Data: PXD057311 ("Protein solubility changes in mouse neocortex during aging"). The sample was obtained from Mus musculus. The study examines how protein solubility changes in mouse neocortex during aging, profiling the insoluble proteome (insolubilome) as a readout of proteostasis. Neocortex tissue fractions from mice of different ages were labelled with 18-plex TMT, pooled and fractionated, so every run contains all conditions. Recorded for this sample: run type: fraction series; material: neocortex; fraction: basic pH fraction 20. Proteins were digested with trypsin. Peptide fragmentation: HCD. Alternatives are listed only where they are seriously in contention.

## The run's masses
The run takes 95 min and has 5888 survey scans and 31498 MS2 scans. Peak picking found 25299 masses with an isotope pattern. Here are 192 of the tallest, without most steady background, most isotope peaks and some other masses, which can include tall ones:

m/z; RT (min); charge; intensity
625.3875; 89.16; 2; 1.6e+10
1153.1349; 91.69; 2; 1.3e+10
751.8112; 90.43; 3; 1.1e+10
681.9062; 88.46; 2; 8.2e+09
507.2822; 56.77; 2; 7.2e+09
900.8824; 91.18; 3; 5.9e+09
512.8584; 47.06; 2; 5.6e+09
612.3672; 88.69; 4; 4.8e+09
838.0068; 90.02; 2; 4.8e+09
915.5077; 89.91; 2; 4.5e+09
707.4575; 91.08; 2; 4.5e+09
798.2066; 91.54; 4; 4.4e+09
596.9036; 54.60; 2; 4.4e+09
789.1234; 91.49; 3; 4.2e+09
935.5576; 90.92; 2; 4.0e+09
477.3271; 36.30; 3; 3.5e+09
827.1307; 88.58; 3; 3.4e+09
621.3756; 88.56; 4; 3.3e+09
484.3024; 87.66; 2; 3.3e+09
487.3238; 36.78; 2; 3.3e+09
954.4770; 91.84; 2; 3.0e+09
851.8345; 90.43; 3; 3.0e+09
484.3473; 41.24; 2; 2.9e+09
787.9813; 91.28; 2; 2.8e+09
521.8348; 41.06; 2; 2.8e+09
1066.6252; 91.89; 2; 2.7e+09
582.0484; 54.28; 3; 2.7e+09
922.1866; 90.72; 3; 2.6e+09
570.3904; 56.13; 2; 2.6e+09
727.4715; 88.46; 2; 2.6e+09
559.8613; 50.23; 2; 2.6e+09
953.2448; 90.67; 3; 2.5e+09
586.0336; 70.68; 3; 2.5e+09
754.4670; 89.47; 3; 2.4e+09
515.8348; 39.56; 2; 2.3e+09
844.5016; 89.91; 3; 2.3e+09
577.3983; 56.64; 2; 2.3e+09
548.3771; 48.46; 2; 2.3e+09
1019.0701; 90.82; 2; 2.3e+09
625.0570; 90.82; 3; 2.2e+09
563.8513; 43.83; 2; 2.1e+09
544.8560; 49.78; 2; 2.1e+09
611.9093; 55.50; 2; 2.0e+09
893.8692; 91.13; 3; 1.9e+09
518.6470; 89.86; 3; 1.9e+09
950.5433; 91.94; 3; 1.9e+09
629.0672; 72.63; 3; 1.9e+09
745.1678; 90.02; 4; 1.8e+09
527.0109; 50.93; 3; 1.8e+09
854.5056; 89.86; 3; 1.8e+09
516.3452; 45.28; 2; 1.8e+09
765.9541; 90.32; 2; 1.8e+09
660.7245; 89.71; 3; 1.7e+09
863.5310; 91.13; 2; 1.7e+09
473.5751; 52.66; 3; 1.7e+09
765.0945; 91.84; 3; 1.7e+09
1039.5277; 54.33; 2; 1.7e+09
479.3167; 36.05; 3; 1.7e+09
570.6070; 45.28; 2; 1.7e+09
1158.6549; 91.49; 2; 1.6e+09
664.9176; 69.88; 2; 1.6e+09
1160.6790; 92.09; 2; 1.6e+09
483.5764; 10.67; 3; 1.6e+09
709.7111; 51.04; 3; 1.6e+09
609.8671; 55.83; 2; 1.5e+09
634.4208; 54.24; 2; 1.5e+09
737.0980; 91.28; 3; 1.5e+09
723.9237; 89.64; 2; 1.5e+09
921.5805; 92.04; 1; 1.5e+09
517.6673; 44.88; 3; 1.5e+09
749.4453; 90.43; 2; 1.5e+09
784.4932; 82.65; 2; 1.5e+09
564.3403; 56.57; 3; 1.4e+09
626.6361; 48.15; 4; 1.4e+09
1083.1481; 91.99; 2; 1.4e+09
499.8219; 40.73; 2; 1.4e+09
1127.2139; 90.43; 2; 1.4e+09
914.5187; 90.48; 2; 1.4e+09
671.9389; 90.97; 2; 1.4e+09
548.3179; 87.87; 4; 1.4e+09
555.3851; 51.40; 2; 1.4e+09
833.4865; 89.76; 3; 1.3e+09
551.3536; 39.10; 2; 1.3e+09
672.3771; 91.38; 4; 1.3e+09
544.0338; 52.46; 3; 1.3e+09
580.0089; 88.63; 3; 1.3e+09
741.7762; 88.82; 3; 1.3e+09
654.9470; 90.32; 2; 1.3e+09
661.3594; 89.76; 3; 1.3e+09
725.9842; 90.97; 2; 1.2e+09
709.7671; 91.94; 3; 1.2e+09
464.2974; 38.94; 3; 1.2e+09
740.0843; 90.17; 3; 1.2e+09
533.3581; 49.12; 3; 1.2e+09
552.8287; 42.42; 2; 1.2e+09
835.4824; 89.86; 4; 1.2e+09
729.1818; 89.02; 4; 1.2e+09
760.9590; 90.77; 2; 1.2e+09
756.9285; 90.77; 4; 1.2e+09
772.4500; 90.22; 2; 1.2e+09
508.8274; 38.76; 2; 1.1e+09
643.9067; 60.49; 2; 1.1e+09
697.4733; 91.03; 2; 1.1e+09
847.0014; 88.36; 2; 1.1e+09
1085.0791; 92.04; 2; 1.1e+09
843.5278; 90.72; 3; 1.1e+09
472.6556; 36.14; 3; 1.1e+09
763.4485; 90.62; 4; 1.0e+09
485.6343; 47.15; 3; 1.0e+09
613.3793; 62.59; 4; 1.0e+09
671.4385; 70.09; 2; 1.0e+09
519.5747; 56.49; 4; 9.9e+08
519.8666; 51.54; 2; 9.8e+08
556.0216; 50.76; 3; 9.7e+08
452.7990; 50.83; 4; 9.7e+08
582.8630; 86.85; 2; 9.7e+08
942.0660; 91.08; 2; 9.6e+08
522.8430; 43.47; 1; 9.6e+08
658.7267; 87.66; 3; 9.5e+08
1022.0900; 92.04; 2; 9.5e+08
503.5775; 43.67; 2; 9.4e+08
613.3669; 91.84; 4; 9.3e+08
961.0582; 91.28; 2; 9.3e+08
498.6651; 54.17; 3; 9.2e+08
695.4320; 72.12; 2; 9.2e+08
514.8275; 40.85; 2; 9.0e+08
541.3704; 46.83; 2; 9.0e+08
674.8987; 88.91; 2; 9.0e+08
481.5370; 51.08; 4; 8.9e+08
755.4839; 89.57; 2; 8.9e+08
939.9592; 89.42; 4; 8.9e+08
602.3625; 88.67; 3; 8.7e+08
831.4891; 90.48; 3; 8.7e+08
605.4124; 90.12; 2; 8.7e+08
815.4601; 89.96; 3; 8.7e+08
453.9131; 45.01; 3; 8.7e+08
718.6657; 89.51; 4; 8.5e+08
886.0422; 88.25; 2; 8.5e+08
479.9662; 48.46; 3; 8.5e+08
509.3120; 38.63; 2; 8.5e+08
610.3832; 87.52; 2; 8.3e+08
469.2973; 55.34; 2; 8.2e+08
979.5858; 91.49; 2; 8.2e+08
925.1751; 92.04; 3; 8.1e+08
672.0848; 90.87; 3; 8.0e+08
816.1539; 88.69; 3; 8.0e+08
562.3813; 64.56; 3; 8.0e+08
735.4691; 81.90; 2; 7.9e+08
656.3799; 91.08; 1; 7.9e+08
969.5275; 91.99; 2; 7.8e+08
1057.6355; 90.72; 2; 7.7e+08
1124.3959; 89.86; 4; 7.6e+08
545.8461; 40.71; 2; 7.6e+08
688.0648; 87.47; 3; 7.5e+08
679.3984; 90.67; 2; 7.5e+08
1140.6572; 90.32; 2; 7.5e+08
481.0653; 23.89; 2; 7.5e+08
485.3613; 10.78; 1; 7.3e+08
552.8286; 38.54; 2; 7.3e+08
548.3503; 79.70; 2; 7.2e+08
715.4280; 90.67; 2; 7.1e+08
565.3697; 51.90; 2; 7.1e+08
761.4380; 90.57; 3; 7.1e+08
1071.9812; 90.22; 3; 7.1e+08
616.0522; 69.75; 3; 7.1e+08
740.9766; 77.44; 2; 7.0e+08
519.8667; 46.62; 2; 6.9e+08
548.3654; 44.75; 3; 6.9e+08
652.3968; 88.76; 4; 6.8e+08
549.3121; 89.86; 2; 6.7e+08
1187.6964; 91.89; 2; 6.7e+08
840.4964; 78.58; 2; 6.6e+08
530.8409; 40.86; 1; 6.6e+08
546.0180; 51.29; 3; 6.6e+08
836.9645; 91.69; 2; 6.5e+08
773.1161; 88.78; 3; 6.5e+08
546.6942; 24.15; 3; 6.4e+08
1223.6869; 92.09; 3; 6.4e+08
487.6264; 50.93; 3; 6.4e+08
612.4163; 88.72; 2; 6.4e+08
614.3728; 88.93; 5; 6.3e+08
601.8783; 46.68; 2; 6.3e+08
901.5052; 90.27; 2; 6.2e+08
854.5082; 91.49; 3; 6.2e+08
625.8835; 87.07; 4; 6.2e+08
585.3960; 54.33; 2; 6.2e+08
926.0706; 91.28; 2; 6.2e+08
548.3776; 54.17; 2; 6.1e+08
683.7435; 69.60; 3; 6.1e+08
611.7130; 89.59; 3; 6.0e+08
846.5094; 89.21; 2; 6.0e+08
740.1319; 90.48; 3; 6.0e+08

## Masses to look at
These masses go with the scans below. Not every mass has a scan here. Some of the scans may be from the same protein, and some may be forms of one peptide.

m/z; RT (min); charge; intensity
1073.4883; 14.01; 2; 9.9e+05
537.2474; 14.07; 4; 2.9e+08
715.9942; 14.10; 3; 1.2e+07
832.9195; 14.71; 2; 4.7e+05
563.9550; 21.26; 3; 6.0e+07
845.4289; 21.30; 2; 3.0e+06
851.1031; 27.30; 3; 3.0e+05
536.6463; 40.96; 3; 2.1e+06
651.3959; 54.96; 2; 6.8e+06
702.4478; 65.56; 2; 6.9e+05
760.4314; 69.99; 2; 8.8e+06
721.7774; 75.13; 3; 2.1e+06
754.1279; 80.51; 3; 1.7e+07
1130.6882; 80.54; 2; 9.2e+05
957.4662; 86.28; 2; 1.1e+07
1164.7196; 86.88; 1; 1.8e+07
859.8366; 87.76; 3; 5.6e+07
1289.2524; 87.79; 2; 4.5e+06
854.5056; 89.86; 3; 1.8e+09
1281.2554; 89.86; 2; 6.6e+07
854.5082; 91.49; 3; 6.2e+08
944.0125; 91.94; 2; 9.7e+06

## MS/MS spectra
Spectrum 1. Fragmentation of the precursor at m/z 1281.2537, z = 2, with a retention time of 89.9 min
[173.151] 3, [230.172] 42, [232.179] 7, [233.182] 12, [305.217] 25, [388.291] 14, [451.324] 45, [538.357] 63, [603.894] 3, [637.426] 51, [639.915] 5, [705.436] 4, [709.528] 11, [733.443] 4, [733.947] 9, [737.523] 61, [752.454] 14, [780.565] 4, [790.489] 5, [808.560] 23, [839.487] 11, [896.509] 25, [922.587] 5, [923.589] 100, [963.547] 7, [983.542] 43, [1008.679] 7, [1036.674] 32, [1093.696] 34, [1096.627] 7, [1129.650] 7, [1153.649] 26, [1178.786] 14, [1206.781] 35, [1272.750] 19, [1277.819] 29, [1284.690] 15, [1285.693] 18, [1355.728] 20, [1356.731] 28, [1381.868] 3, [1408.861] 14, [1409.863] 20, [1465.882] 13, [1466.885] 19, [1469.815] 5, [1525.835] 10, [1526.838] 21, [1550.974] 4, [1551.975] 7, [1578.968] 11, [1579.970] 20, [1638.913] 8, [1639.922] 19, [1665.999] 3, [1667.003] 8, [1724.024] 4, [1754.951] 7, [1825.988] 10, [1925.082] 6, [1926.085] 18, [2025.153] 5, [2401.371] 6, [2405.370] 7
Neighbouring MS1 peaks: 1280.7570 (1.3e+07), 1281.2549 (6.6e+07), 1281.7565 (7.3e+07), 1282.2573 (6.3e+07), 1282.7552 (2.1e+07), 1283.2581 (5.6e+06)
Peak assignments: {"305.217": "cleaved tag", "451.324": "y1+", "538.357": "y2+", "637.426": "y3+", "709.528": "a1+", "733.443": "b9++", "737.523": "b1+", "752.454": "y4+", "780.565": "a2+", "808.560": "b2+", "839.487": "y5+", "896.509": "y6+", "923.589": "b3+", "983.542": "y7+", "1008.679": "a4+", "1036.674": "b4+", "1093.696": "b5+", "1096.627": "y8+", "1153.649": "y9+", "1178.786": "a6+", "1206.781": "b6+", "1272.750": "precursor-NH3++", "1277.819": "b7+", "1284.690": "y10+", "1285.693": "y10+ iso1", "1355.728": "y11+", "1356.731": "y11+ iso1", "1408.861": "b8+", "1409.863": "b8+ iso1", "1465.882": "b9+", "1466.885": "b9+ iso1", "1525.835": "y13+", "1550.974": "a10+", "1578.968": "b10+", "1579.970": "b10+ iso1", "1638.913": "y14+", "1665.999": "b11+", "1925.082": "b14+"}
Top hit: [TMTpro]-K[TMTpro]ADIGIAMGISGSDVSK[TMTpro]
Probability correct: 0.99

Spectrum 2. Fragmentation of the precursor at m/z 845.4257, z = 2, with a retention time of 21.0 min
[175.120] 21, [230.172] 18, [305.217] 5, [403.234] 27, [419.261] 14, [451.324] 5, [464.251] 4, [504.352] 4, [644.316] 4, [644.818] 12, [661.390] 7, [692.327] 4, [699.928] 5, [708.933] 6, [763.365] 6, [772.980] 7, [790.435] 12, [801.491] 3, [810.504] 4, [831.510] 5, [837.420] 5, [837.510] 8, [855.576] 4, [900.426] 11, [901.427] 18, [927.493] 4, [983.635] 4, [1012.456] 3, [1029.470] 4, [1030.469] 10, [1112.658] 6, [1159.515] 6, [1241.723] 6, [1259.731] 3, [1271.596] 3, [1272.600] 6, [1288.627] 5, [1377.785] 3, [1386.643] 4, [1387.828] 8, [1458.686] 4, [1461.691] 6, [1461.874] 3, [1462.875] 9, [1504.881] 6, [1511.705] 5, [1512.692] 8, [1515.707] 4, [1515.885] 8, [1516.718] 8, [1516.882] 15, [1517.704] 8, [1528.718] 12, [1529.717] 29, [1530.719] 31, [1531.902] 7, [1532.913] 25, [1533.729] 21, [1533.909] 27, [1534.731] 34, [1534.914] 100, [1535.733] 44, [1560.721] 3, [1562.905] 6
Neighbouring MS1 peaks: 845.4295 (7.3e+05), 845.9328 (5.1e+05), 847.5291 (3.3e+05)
Peak assignments: {"175.120": "y1+", "305.217": "cleaved tag", "403.234": "y3+", "419.261": "b1+", "504.352": "a2+", "644.316": "b9++", "661.390": "b3+", "692.327": "y6+", "763.365": "y7+", "790.435": "b4+", "900.426": "y8+", "927.493": "b5+", "1029.470": "y9+", "1271.596": "y11+"}
Top hit: [TMTpro]-NIEEHASSDVER
Probability correct: 0.99

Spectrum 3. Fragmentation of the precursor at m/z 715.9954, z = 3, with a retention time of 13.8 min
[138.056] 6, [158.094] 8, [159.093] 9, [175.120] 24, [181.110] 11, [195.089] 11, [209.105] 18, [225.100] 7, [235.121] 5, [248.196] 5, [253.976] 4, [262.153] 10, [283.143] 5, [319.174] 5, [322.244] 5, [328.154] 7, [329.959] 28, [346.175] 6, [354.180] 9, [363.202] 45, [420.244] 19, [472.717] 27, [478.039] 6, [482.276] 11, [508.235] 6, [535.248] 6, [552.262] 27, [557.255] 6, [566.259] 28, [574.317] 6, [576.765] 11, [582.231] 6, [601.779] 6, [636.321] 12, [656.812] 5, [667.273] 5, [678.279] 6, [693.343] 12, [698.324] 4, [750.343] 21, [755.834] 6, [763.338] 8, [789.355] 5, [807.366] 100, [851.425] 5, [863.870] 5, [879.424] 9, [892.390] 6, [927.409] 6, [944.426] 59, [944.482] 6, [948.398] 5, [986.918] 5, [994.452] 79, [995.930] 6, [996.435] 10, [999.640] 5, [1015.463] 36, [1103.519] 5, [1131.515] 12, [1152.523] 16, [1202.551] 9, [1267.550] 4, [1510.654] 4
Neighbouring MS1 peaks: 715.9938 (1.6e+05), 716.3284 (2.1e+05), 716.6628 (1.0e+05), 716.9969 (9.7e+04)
Peak assignments: {"158.094": "y1-NH3+", "159.093": "Imm-W", "175.120": "y1+", "181.110": "int. HA-CO", "195.089": "int. HG", "209.105": "int. HA", "262.153": "y2+", "346.175": "y3-NH3+", "363.202": "y3+", "420.244": "b1+", "472.717": "y10++", "508.235": "y11++", "535.248": "y5+", "557.255": "b7-H2O++", "566.259": "b7++", "576.765": "y12++", "601.779": "b8++", "636.321": "b3+", "693.343": "b4+", "750.343": "y8+", "755.834": "b12++", "789.355": "y9-H2O+", "807.366": "y9+", "851.425": "a5+", "863.870": "y17++", "879.424": "b5+", "892.390": "b15++", "944.426": "y10+", "994.452": "b6+", "1015.463": "y11+", "1103.519": "a7+", "1131.515": "b7+", "1152.523": "y12+", "1202.551": "b8+", "1267.550": "y13+"}
Top hit: [TMTpro]-DSEGWDHAHGGGTGDTSR
Probability correct: 0.99

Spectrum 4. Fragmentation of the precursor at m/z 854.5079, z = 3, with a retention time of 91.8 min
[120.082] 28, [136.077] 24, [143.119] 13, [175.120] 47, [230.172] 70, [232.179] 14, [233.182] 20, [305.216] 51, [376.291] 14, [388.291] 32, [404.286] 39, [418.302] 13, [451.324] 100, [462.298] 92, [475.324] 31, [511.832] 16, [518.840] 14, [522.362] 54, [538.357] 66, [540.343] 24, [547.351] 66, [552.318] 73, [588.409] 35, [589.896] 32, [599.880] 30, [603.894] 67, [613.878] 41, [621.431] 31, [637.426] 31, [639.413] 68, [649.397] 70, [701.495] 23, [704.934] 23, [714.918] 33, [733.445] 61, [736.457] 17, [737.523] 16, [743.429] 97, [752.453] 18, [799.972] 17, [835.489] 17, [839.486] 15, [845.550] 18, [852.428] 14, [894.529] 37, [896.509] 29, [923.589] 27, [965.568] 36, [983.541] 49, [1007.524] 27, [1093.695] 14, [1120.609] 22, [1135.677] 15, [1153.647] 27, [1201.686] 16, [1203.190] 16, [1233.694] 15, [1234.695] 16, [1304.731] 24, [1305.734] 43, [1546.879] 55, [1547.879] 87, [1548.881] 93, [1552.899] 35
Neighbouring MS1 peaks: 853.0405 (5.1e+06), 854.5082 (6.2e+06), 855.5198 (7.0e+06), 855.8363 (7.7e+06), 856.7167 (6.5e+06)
The same neutral mass as scan 1, at another charge, but 2 min later. Recurring here: that scan's y1+, y2+, y3+, y4+, y5+, y6+, y7+ and y9+.
Peak assignments: {"305.216": "cleaved tag", "451.324": "y1+", "462.298": "b3++", "518.840": "b4++", "538.357": "y2+", "547.351": "b5++", "603.894": "b6++", "637.426": "y3+", "639.413": "b7++", "704.934": "b8++", "733.445": "b9++", "737.523": "b1+", "752.453": "y4+", "839.486": "y5+", "896.509": "y6+", "923.589": "b3+", "983.541": "y7+", "1093.695": "b5+", "1153.647": "y9+"}
Top hit: [TMTpro]-K[TMTpro]ADIGIAMGISGSDVSK[TMTpro]
Probability correct: 0.99

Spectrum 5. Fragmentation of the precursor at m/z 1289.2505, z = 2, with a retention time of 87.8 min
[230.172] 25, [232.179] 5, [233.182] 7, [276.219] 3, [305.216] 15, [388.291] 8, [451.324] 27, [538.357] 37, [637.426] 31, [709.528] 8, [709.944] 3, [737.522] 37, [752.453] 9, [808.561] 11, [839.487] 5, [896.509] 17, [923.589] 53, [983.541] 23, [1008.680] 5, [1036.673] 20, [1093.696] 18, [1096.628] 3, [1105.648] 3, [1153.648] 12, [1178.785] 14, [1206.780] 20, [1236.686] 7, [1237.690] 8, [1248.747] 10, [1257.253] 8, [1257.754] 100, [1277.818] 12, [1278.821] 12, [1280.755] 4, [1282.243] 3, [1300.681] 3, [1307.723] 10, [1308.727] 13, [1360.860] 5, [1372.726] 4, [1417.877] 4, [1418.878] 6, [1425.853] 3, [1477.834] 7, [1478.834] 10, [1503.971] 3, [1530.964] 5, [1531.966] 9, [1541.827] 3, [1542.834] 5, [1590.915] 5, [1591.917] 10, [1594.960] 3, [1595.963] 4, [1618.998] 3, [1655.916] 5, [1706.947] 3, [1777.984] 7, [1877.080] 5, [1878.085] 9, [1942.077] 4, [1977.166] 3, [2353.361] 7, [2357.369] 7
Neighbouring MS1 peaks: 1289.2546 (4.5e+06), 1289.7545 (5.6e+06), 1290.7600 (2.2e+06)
Relative to scan 4, the neutral mass is about 15.98 Da heavier. Shared peaks include that scan's y1+, y2+, y3+, y4+, y5+, y6+, y7+ and y9+.
Peak assignments: {"305.216": "cleaved tag", "451.324": "y1+", "538.357": "y2+", "637.426": "y3+", "709.528": "a1+", "737.522": "b1+", "752.453": "y4+", "808.561": "b2+", "839.487": "y5+", "896.509": "y6+", "923.589": "b3+", "983.541": "y7+", "1008.680": "a4+", "1036.673": "b4+", "1093.696": "b5+", "1096.628": "y8+", "1153.648": "y9+", "1178.785": "a6+", "1206.780": "b6+", "1236.686": "y10-CH4SO+", "1237.690": "y10-CH4SO+ iso1", "1257.253": "precursor-CH4SO++", "1277.818": "b7+", "1278.821": "b7+ iso1", "1300.681": "y10+", "1307.723": "y11-CH4SO+", "1308.727": "y11-CH4SO+ iso1", "1360.860": "b8-CH4SO+", "1417.877": "b9-CH4SO+", "1418.878": "b9-CH4SO+ iso1", "1477.834": "y13-CH4SO+", "1478.834": "y13-CH4SO+ iso1", "1530.964": "b10-CH4SO+", "1531.966": "b10-CH4SO+ iso1", "1541.827": "y13+", "1542.834": "y13+ iso1", "1590.915": "y14-CH4SO+", "1594.960": "b10+", "1595.963": "b10+ iso1", "1877.080": "b14-CH4SO+", "1878.085": "b14-CH4SO+ iso1"}
Top hit: [TMTpro]-K[TMTpro]ADIGIAM[Oxidation]GISGSDVSK[TMTpro]
Probability correct: 0.99

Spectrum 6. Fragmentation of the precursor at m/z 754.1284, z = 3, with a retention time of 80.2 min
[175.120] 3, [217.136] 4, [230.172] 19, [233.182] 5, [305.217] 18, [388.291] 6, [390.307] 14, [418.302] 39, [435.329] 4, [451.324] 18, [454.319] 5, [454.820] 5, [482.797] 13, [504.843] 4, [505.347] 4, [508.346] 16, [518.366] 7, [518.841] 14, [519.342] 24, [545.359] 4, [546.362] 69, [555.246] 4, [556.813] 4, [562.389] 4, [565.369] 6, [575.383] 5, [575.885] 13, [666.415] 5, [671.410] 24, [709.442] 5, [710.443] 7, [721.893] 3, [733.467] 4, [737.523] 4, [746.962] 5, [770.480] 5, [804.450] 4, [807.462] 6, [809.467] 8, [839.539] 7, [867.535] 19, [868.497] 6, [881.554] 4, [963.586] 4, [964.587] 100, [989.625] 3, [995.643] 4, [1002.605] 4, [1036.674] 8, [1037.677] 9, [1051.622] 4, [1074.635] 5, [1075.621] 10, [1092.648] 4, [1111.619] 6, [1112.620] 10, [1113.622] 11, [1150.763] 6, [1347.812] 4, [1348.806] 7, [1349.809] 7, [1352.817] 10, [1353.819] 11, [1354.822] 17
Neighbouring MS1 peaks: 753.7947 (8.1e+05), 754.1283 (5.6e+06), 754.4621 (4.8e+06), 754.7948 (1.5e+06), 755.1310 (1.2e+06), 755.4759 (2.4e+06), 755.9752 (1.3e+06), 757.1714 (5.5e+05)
Peak assignments: {"305.217": "cleaved tag", "451.324": "y1+", "454.319": "b3++", "454.820": "b3++ iso1", "518.841": "b4++", "565.369": "y2+", "575.383": "b5++", "666.415": "y3+", "737.523": "b1+", "1036.674": "b4+", "1037.677": "b4+ iso1", "1111.619": "y7+"}
Top hit: [TMTpro]-K[TMTpro]VAEIPFNSTNK[TMTpro]
Probability correct: 0.90

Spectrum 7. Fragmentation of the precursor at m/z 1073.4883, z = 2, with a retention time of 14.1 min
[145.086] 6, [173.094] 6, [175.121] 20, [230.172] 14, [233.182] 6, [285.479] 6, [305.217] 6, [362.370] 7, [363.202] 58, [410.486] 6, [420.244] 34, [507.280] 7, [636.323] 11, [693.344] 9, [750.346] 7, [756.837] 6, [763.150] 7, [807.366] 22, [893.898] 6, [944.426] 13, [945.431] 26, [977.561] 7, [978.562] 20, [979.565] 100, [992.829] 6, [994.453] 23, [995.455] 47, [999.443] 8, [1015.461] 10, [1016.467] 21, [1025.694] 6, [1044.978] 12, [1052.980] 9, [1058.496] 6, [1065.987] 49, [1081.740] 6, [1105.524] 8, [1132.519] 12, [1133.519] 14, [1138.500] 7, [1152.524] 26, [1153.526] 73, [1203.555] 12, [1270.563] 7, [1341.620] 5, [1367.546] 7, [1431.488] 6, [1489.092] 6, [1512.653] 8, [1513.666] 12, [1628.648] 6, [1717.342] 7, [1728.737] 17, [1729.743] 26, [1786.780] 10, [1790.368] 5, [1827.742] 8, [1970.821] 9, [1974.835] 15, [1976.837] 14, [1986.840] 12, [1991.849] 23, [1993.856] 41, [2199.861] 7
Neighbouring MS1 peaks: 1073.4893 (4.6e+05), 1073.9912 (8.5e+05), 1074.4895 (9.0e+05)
Same neutral mass as scan 3, in a different charge state and at about the same time. Shared peaks include that scan's b6+, y1+, y3+, y8+, y9+, y10+, y11+ and y12+.
Peak assignments: {"175.121": "y1+", "305.217": "cleaved tag", "363.202": "y3+", "420.244": "b1+", "507.280": "b2+", "636.323": "b3+", "693.344": "b4+", "750.346": "y8+", "807.366": "y9+", "944.426": "y10+", "994.453": "b6+", "1015.461": "y11+", "1152.524": "y12+"}
Top hit: [TMTpro]-DSEGWDHAHGGGTGDTSR
Probability correct: 0.99

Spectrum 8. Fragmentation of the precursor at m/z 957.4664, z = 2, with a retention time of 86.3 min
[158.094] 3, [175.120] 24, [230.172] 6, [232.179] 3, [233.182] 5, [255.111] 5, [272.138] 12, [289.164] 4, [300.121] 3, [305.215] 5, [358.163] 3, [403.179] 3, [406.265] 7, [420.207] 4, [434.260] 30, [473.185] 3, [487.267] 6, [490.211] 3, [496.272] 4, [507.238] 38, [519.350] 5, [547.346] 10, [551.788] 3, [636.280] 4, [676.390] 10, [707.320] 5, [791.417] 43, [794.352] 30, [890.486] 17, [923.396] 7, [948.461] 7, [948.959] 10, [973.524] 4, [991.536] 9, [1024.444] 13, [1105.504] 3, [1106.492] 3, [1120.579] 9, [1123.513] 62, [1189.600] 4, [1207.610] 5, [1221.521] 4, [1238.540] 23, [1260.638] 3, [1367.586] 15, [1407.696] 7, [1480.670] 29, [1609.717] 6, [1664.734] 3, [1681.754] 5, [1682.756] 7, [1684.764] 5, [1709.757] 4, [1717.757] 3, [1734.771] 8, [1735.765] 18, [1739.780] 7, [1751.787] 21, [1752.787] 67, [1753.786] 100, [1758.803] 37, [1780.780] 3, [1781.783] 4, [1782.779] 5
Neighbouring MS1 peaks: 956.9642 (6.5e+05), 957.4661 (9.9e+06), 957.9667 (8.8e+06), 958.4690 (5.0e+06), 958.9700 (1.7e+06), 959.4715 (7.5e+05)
Peak assignments: {"158.094": "y1-NH3+", "175.120": "y1+", "272.138": "y2-NH3+", "289.164": "y2+", "305.215": "cleaved tag", "358.163": "int. LED", "403.179": "y3-NH3+", "406.265": "a1+", "420.207": "y3+", "434.260": "b1+", "490.211": "y4-NH3+", "507.238": "y4+", "519.350": "a2+", "547.346": "b2+", "636.280": "y5+", "676.390": "b3+", "707.320": "y6+", "791.417": "b4+", "794.352": "y7+", "890.486": "b5+", "923.396": "y8+", "948.461": "precursor-H2O++", "948.959": "precursor-NH3++", "973.524": "b6-H2O+", "991.536": "b6+", "1024.444": "y9+", "1105.504": "y10-H2O+", "1106.492": "y10-NH3+", "1120.579": "b7+", "1123.513": "y10+", "1189.600": "b8-H2O+", "1207.610": "b8+", "1221.521": "y11-NH3+", "1238.540": "y11+", "1260.638": "b9-H2O+", "1367.586": "y12+", "1407.696": "b10+", "1480.670": "y13+"}
Top hit: [TMTpro]-ELEDVTESAESMNR
Probability correct: 0.99

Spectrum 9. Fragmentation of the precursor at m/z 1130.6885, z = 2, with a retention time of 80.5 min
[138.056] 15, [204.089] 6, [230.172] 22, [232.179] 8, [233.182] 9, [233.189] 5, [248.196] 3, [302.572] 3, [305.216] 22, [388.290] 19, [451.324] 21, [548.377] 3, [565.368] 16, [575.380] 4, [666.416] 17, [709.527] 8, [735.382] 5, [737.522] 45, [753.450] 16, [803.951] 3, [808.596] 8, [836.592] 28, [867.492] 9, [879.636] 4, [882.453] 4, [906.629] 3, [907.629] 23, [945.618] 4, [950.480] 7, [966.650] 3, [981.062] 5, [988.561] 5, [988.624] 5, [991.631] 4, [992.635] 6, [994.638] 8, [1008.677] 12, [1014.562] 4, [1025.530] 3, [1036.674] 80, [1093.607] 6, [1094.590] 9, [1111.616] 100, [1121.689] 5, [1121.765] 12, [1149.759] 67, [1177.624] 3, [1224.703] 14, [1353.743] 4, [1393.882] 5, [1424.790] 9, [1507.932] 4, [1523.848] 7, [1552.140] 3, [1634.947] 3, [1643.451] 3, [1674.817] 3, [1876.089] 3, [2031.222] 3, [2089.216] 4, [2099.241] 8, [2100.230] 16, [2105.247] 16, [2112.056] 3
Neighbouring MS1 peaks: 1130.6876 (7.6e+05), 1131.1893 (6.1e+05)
The same neutral mass as scan 6, at another charge and at about the same time. Shared peaks include scan 6's b1+, b4+, y1+, y2+, y3+ and y7+.
Peak assignments: {"305.216": "cleaved tag", "451.324": "y1+", "565.368": "y2+", "666.416": "y3+", "709.527": "a1+", "737.522": "b1+", "753.450": "y4+", "808.596": "a2+", "836.592": "b2+", "867.492": "y5+", "879.636": "a3+", "907.629": "b3+", "1008.677": "a4+", "1014.562": "y6+", "1036.674": "b4+", "1093.607": "y7-H2O+", "1094.590": "y7-NH3+", "1111.616": "y7+", "1121.689": "precursor-H2O++", "1121.765": "a5+", "1149.759": "b5+", "1224.703": "y8+", "1353.743": "y9+", "1393.882": "b7+", "1424.790": "y10+", "1507.932": "b8+", "1523.848": "y11+"}
Top hit: [TMTpro]-K[TMTpro]VAEIPFNSTNK[TMTpro]
Probability correct: 0.99

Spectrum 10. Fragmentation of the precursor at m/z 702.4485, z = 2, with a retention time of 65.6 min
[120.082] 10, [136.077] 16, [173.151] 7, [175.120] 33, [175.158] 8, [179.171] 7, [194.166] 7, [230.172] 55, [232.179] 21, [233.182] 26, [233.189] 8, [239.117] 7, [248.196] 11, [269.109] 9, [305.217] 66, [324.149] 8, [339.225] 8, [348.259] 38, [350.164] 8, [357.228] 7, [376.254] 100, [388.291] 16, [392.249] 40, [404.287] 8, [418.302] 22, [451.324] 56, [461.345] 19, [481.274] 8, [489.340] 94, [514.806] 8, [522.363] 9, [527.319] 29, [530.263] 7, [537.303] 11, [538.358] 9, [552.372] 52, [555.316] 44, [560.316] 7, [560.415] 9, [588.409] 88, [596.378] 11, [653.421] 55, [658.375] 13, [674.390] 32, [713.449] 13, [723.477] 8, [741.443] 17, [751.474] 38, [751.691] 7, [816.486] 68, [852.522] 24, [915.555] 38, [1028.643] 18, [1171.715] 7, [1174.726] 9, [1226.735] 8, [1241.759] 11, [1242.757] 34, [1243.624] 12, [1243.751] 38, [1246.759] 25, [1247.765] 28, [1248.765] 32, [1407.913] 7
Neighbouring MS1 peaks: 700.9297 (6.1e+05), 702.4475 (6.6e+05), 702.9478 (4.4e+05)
Peak assignments: {"136.077": "Imm-Y", "305.217": "cleaved tag", "348.259": "a1+", "376.254": "b1+", "451.324": "y1+", "461.345": "a2+", "489.340": "b2+", "552.372": "y2+", "560.415": "a3+", "588.409": "b3+", "653.421": "y3+", "723.477": "a4+", "751.474": "b4+", "816.486": "y4+", "852.522": "b5+", "915.555": "y5+", "1028.643": "y6+"}
Top hit: [TMTpro]-AIVYTTK[TMTpro]
Probability correct: 0.99

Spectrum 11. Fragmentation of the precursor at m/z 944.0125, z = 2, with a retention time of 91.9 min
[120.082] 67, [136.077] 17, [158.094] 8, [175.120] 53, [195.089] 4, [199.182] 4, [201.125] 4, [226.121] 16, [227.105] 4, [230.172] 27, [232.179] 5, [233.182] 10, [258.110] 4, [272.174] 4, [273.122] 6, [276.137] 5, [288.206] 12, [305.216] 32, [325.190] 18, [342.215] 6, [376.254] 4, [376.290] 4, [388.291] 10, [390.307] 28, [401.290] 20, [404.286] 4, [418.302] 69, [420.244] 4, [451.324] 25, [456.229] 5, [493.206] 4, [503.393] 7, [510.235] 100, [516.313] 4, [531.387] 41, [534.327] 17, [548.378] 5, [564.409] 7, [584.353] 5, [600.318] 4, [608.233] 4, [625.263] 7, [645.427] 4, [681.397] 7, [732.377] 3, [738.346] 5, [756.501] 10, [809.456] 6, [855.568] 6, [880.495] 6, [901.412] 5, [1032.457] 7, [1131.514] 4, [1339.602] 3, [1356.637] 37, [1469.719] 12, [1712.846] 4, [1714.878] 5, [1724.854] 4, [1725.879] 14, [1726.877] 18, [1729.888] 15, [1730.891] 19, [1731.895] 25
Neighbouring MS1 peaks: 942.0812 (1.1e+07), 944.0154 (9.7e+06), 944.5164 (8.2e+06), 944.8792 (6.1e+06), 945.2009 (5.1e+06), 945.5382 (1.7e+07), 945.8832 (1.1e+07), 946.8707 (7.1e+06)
Peak assignments: {"136.077": "Imm-Y", "158.094": "y1-NH3+", "175.120": "y1+", "226.121": "int. PQ", "273.122": "y2-NH3+", "305.216": "cleaved tag", "325.190": "int. PQV", "390.307": "a1+", "418.302": "b1+", "456.229": "int. PQVM", "493.206": "y4-NH3+", "503.393": "a2+", "510.235": "y4+", "531.387": "b2+", "608.233": "y5-NH3+", "625.263": "y5+", "732.377": "int. PQVMYL", "738.346": "y6+", "756.501": "b4+", "855.568": "b5+", "901.412": "y7+", "1032.457": "y8+", "1131.514": "y9+", "1339.602": "y11-NH3+", "1356.637": "y11+", "1469.719": "y12+"}
Top hit: [TMTpro]-LLPQVMYLDGYDR
Probability correct: 0.99

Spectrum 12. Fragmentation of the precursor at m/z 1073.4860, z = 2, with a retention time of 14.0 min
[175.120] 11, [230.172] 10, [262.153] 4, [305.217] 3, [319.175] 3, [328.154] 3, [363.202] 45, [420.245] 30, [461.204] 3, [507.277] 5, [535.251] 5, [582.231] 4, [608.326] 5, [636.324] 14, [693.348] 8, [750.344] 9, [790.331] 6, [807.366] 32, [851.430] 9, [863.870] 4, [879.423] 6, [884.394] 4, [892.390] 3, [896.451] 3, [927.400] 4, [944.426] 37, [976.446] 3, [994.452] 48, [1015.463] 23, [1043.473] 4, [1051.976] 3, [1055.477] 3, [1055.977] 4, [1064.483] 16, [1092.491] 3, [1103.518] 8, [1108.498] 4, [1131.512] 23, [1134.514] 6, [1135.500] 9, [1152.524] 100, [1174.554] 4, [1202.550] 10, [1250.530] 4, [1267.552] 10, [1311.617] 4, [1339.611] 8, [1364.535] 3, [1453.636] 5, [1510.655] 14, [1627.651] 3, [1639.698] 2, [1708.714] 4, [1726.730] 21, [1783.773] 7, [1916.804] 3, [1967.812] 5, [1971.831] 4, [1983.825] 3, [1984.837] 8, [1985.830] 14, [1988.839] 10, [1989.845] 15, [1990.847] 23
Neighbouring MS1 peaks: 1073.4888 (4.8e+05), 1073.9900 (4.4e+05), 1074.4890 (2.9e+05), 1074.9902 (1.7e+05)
Same precursor as scan 7 and at about the same time. Shared peaks include that scan's b6+, y1+, y3+, y8+, y9+, y10+, y11+ and y12+.
Peak assignments: {"175.120": "y1+", "262.153": "y2+", "305.217": "cleaved tag", "363.202": "y3+", "420.245": "b1+", "461.204": "y4-NH3+", "507.277": "b2+", "535.251": "y5+", "608.326": "a3+", "636.324": "b3+", "693.348": "b4+", "750.344": "y8+", "807.366": "y9+", "851.430": "a5+", "863.870": "y17++", "879.423": "b5+", "892.390": "b15++", "927.400": "y10-NH3+", "944.426": "y10+", "976.446": "b6-H2O+", "994.452": "b6+", "1015.463": "y11+", "1064.483": "precursor-H2O++", "1103.518": "a7+", "1131.512": "b7+", "1134.514": "y12-H2O+", "1135.500": "y12-NH3+", "1152.524": "y12+", "1174.554": "a8+", "1202.550": "b8+", "1250.530": "y13-NH3+", "1267.552": "y13+", "1311.617": "a9+", "1339.611": "b9+", "1639.698": "y16+", "1708.714": "y17-H2O+", "1726.730": "y17+", "1783.773": "b15+"}
Top hit: [TMTpro]-DSEGWDHAHGGGTGDTSR
Probability correct: 0.99

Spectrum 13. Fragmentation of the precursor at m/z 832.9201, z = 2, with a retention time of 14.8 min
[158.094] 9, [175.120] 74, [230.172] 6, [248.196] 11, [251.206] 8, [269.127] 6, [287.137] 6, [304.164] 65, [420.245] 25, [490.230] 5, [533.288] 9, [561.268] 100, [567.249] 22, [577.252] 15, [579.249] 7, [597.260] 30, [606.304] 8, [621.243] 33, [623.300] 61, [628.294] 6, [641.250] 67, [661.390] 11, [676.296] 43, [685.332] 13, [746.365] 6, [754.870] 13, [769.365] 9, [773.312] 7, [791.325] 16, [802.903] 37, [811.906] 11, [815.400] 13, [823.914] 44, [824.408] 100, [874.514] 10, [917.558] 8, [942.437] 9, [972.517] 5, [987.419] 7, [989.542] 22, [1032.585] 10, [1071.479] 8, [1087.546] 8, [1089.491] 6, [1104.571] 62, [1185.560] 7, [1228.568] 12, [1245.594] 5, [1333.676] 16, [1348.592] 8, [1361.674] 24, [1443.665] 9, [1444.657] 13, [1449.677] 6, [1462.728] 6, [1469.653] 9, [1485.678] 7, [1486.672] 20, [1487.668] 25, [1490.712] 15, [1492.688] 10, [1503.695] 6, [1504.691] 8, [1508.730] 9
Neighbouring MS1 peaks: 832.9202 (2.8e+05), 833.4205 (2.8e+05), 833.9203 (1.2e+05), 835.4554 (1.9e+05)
Peak assignments: {"158.094": "y1-NH3+", "175.120": "y1+", "287.137": "y2-NH3+", "304.164": "y2+", "420.245": "b1+", "490.230": "y4+", "561.268": "y5+", "623.300": "y11++", "661.390": "b3+", "676.296": "y6+", "773.312": "y7-H2O+", "791.325": "y7+", "823.914": "precursor-H2O++", "824.408": "precursor-NH3++", "874.514": "b5+", "972.517": "b6-NH3+", "987.419": "y9-NH3+", "989.542": "b6+", "1087.546": "b7-NH3+", "1104.571": "b7+", "1228.568": "y11-NH3+", "1245.594": "y11+", "1333.676": "a10+", "1361.674": "b10+", "1462.728": "a11+", "1490.712": "b11+"}
Top hit: [TMTpro]-DLQGRDDAGEER
Probability correct: 0.99

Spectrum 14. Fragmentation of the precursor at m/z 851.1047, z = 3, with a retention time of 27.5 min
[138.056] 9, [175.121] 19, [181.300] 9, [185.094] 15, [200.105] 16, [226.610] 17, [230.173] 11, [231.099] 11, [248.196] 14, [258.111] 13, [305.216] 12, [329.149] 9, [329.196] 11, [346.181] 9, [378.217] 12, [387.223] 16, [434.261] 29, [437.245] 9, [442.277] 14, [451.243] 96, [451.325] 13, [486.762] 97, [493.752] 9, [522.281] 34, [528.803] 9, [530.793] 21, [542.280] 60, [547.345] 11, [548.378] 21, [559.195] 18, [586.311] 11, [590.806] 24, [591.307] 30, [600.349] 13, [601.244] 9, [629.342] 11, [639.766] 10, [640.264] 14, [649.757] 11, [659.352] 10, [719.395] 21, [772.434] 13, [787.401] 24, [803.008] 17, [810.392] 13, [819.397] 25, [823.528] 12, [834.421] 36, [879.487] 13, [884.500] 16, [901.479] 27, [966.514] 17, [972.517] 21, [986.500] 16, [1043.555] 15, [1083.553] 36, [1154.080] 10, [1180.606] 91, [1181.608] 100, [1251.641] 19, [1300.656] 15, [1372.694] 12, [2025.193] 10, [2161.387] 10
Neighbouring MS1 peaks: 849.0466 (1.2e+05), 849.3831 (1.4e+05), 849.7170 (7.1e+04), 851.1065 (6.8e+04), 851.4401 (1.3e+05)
Peak assignments: {"175.121": "y1+", "200.105": "int. AQ", "231.099": "int. TE", "258.111": "int. QE", "305.216": "cleaved tag", "329.149": "int. AQE", "329.196": "y3+", "442.277": "b1+", "451.243": "b6++", "486.762": "b7++", "493.752": "y9++", "522.281": "b8++", "542.280": "y10++", "586.311": "b9++", "590.806": "y11++", "591.307": "y11++ iso1", "600.349": "b3+", "659.352": "y6+", "772.434": "b5+", "901.479": "b6+", "972.517": "b7+", "986.500": "y9+", "1043.555": "b8+", "1083.553": "y10+", "1180.606": "y11+", "1181.608": "y11+ iso1", "1251.641": "y12+", "1300.656": "b10+"}
Top hit: [TMTpro]-HGTTAEAAQEAPPPTEQTTPGR
Probability correct: 0.99

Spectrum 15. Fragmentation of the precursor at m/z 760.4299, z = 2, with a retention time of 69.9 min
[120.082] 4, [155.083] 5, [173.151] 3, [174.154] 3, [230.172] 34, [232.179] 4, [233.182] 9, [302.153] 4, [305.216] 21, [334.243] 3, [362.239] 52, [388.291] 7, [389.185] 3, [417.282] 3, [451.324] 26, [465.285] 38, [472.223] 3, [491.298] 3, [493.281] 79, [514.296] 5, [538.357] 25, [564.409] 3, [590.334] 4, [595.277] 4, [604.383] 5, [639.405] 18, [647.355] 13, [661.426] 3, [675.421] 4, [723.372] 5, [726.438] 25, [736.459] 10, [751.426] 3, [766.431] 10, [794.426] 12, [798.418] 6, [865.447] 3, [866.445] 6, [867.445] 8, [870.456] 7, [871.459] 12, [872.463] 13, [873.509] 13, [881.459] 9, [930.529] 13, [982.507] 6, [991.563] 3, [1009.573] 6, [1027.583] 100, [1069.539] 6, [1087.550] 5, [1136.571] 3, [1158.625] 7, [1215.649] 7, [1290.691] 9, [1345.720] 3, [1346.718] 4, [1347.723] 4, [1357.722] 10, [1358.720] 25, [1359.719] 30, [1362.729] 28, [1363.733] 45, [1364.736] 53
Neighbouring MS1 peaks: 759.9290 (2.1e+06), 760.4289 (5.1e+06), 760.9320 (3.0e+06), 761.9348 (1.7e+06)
Peak assignments: {"120.082": "Imm-F", "155.083": "int. PG", "302.153": "int. PGF", "305.216": "cleaved tag", "334.243": "a1+", "362.239": "b1+", "389.185": "int. PGFS", "451.324": "y1+", "465.285": "a2+", "493.281": "b2+", "514.296": "y7++", "538.357": "y2+", "590.334": "b3+", "639.405": "y3+", "647.355": "b4+", "726.438": "y4+", "751.426": "precursor-H2O++", "766.431": "a5+", "794.426": "b5+", "873.509": "y5+", "881.459": "b6+", "930.529": "y6+", "982.507": "b7+", "1009.573": "y7-H2O+", "1027.583": "y7+", "1069.539": "b8+", "1158.625": "y8+"}
Top hit: [TMTpro]-GMPGFSTSK[TMTpro]
Probability correct: 0.99

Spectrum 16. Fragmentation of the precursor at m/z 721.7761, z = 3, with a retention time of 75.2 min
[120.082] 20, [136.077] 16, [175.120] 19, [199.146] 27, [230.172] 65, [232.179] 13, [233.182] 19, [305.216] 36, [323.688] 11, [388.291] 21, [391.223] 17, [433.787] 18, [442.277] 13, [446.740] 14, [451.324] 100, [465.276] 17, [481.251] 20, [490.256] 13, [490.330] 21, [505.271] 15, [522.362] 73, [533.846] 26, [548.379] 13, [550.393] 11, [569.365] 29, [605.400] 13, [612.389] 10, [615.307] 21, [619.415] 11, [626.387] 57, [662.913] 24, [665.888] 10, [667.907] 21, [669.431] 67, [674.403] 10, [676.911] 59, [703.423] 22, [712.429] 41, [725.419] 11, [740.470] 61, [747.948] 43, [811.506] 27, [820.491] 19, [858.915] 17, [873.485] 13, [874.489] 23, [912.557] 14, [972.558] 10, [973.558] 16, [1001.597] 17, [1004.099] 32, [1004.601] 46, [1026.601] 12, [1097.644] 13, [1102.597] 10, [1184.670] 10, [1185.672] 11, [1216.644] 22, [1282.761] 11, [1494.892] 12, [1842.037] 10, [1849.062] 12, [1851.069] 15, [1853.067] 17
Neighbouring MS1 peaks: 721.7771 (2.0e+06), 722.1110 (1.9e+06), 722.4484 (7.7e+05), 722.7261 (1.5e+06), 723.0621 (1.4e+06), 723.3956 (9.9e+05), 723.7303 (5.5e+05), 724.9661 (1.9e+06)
Peak assignments: {"120.082": "Imm-F", "305.216": "cleaved tag", "433.787": "b2++", "451.324": "y1+", "490.330": "b3++", "522.362": "y2+", "533.846": "b4++", "569.365": "b5++", "626.387": "b6++", "667.907": "b7-H2O++", "669.431": "y3+", "676.911": "b7++", "703.423": "b8-H2O++", "712.429": "b8++", "740.470": "y4+", "747.948": "b9++", "811.506": "y5+", "912.557": "y6+", "1026.601": "y7+", "1097.644": "y8+", "1184.670": "y9+", "1185.672": "y9+ iso1", "1494.892": "b9+"}
Top hit: [TMTpro]-K[TMTpro]ELSANTAAFAK[TMTpro]
Probability correct: 0.99

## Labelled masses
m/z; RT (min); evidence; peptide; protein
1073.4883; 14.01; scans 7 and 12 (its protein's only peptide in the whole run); [TMTpro]-DSEGWDHAHGGGTGDTSR; Rph3a (rests on one peptide)
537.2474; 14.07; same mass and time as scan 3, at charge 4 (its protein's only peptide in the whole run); [TMTpro]-DSEGWDHAHGGGTGDTSR; Rph3a (rests on one peptide)
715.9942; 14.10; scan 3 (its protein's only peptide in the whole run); [TMTpro]-DSEGWDHAHGGGTGDTSR; Rph3a (rests on one peptide)
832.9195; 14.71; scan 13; [TMTpro]-DLQGRDDAGEER; Myh14
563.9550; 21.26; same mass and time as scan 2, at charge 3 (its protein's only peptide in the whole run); [TMTpro]-NIEEHASSDVER; Rab8b (rests on one peptide)
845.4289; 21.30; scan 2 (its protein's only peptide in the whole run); [TMTpro]-NIEEHASSDVER; Rab8b (rests on one peptide)
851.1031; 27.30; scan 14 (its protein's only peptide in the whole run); [TMTpro]-HGTTAEAAQEAPPPTEQTTPGR; Rusc1 (rests on one peptide)
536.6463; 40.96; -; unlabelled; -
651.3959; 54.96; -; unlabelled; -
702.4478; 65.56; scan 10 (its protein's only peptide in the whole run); [TMTpro]-AIVYTTK[TMTpro]; Polr1a (rests on one peptide)
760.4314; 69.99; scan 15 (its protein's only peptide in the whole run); [TMTpro]-GMPGFSTSK[TMTpro]; Ivd (rests on one peptide)
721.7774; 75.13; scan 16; [TMTpro]-K[TMTpro]ELSANTAAFAK[TMTpro]; Snx2
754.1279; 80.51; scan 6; [TMTpro]-K[TMTpro]VAEIPFNSTNK[TMTpro]; Atp1a2 (or a close relative)
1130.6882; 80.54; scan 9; [TMTpro]-K[TMTpro]VAEIPFNSTNK[TMTpro]; Atp1a2 (or a close relative)
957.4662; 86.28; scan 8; [TMTpro]-ELEDVTESAESMNR; Myh14
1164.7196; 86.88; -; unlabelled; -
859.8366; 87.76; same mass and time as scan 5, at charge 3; [TMTpro]-K[TMTpro]ADIGIAM[Oxidation]GISGSDVSK[TMTpro]; Atp1a2
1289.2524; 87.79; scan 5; [TMTpro]-K[TMTpro]ADIGIAM[Oxidation]GISGSDVSK[TMTpro]; Atp1a2
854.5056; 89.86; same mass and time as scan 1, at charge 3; [TMTpro]-K[TMTpro]ADIGIAMGISGSDVSK[TMTpro]; Atp1a2
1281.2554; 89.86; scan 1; [TMTpro]-K[TMTpro]ADIGIAMGISGSDVSK[TMTpro]; Atp1a2
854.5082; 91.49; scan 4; [TMTpro]-K[TMTpro]ADIGIAMGISGSDVSK[TMTpro]; Atp1a2
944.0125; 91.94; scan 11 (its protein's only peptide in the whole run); [TMTpro]-LLPQVMYLDGYDR; Anp32a (rests on one peptide)

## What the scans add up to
- Scans 1, 4, 5, 6 and 9: 2 peptides of Sodium/potassium-transporting ATPase subunit alpha-2 (Atp1a2, Q6PIE5). These scans cover residues 474-485 and 724-740 of its 1020 residues. 1 of the peptides could also come from a close relative.
- Scans 8 and 13: 2 peptides of Myosin-14 (Myh14, Q6URW6). These scans cover residues 1600-1611 and 1927-1940 of its 2000 residues.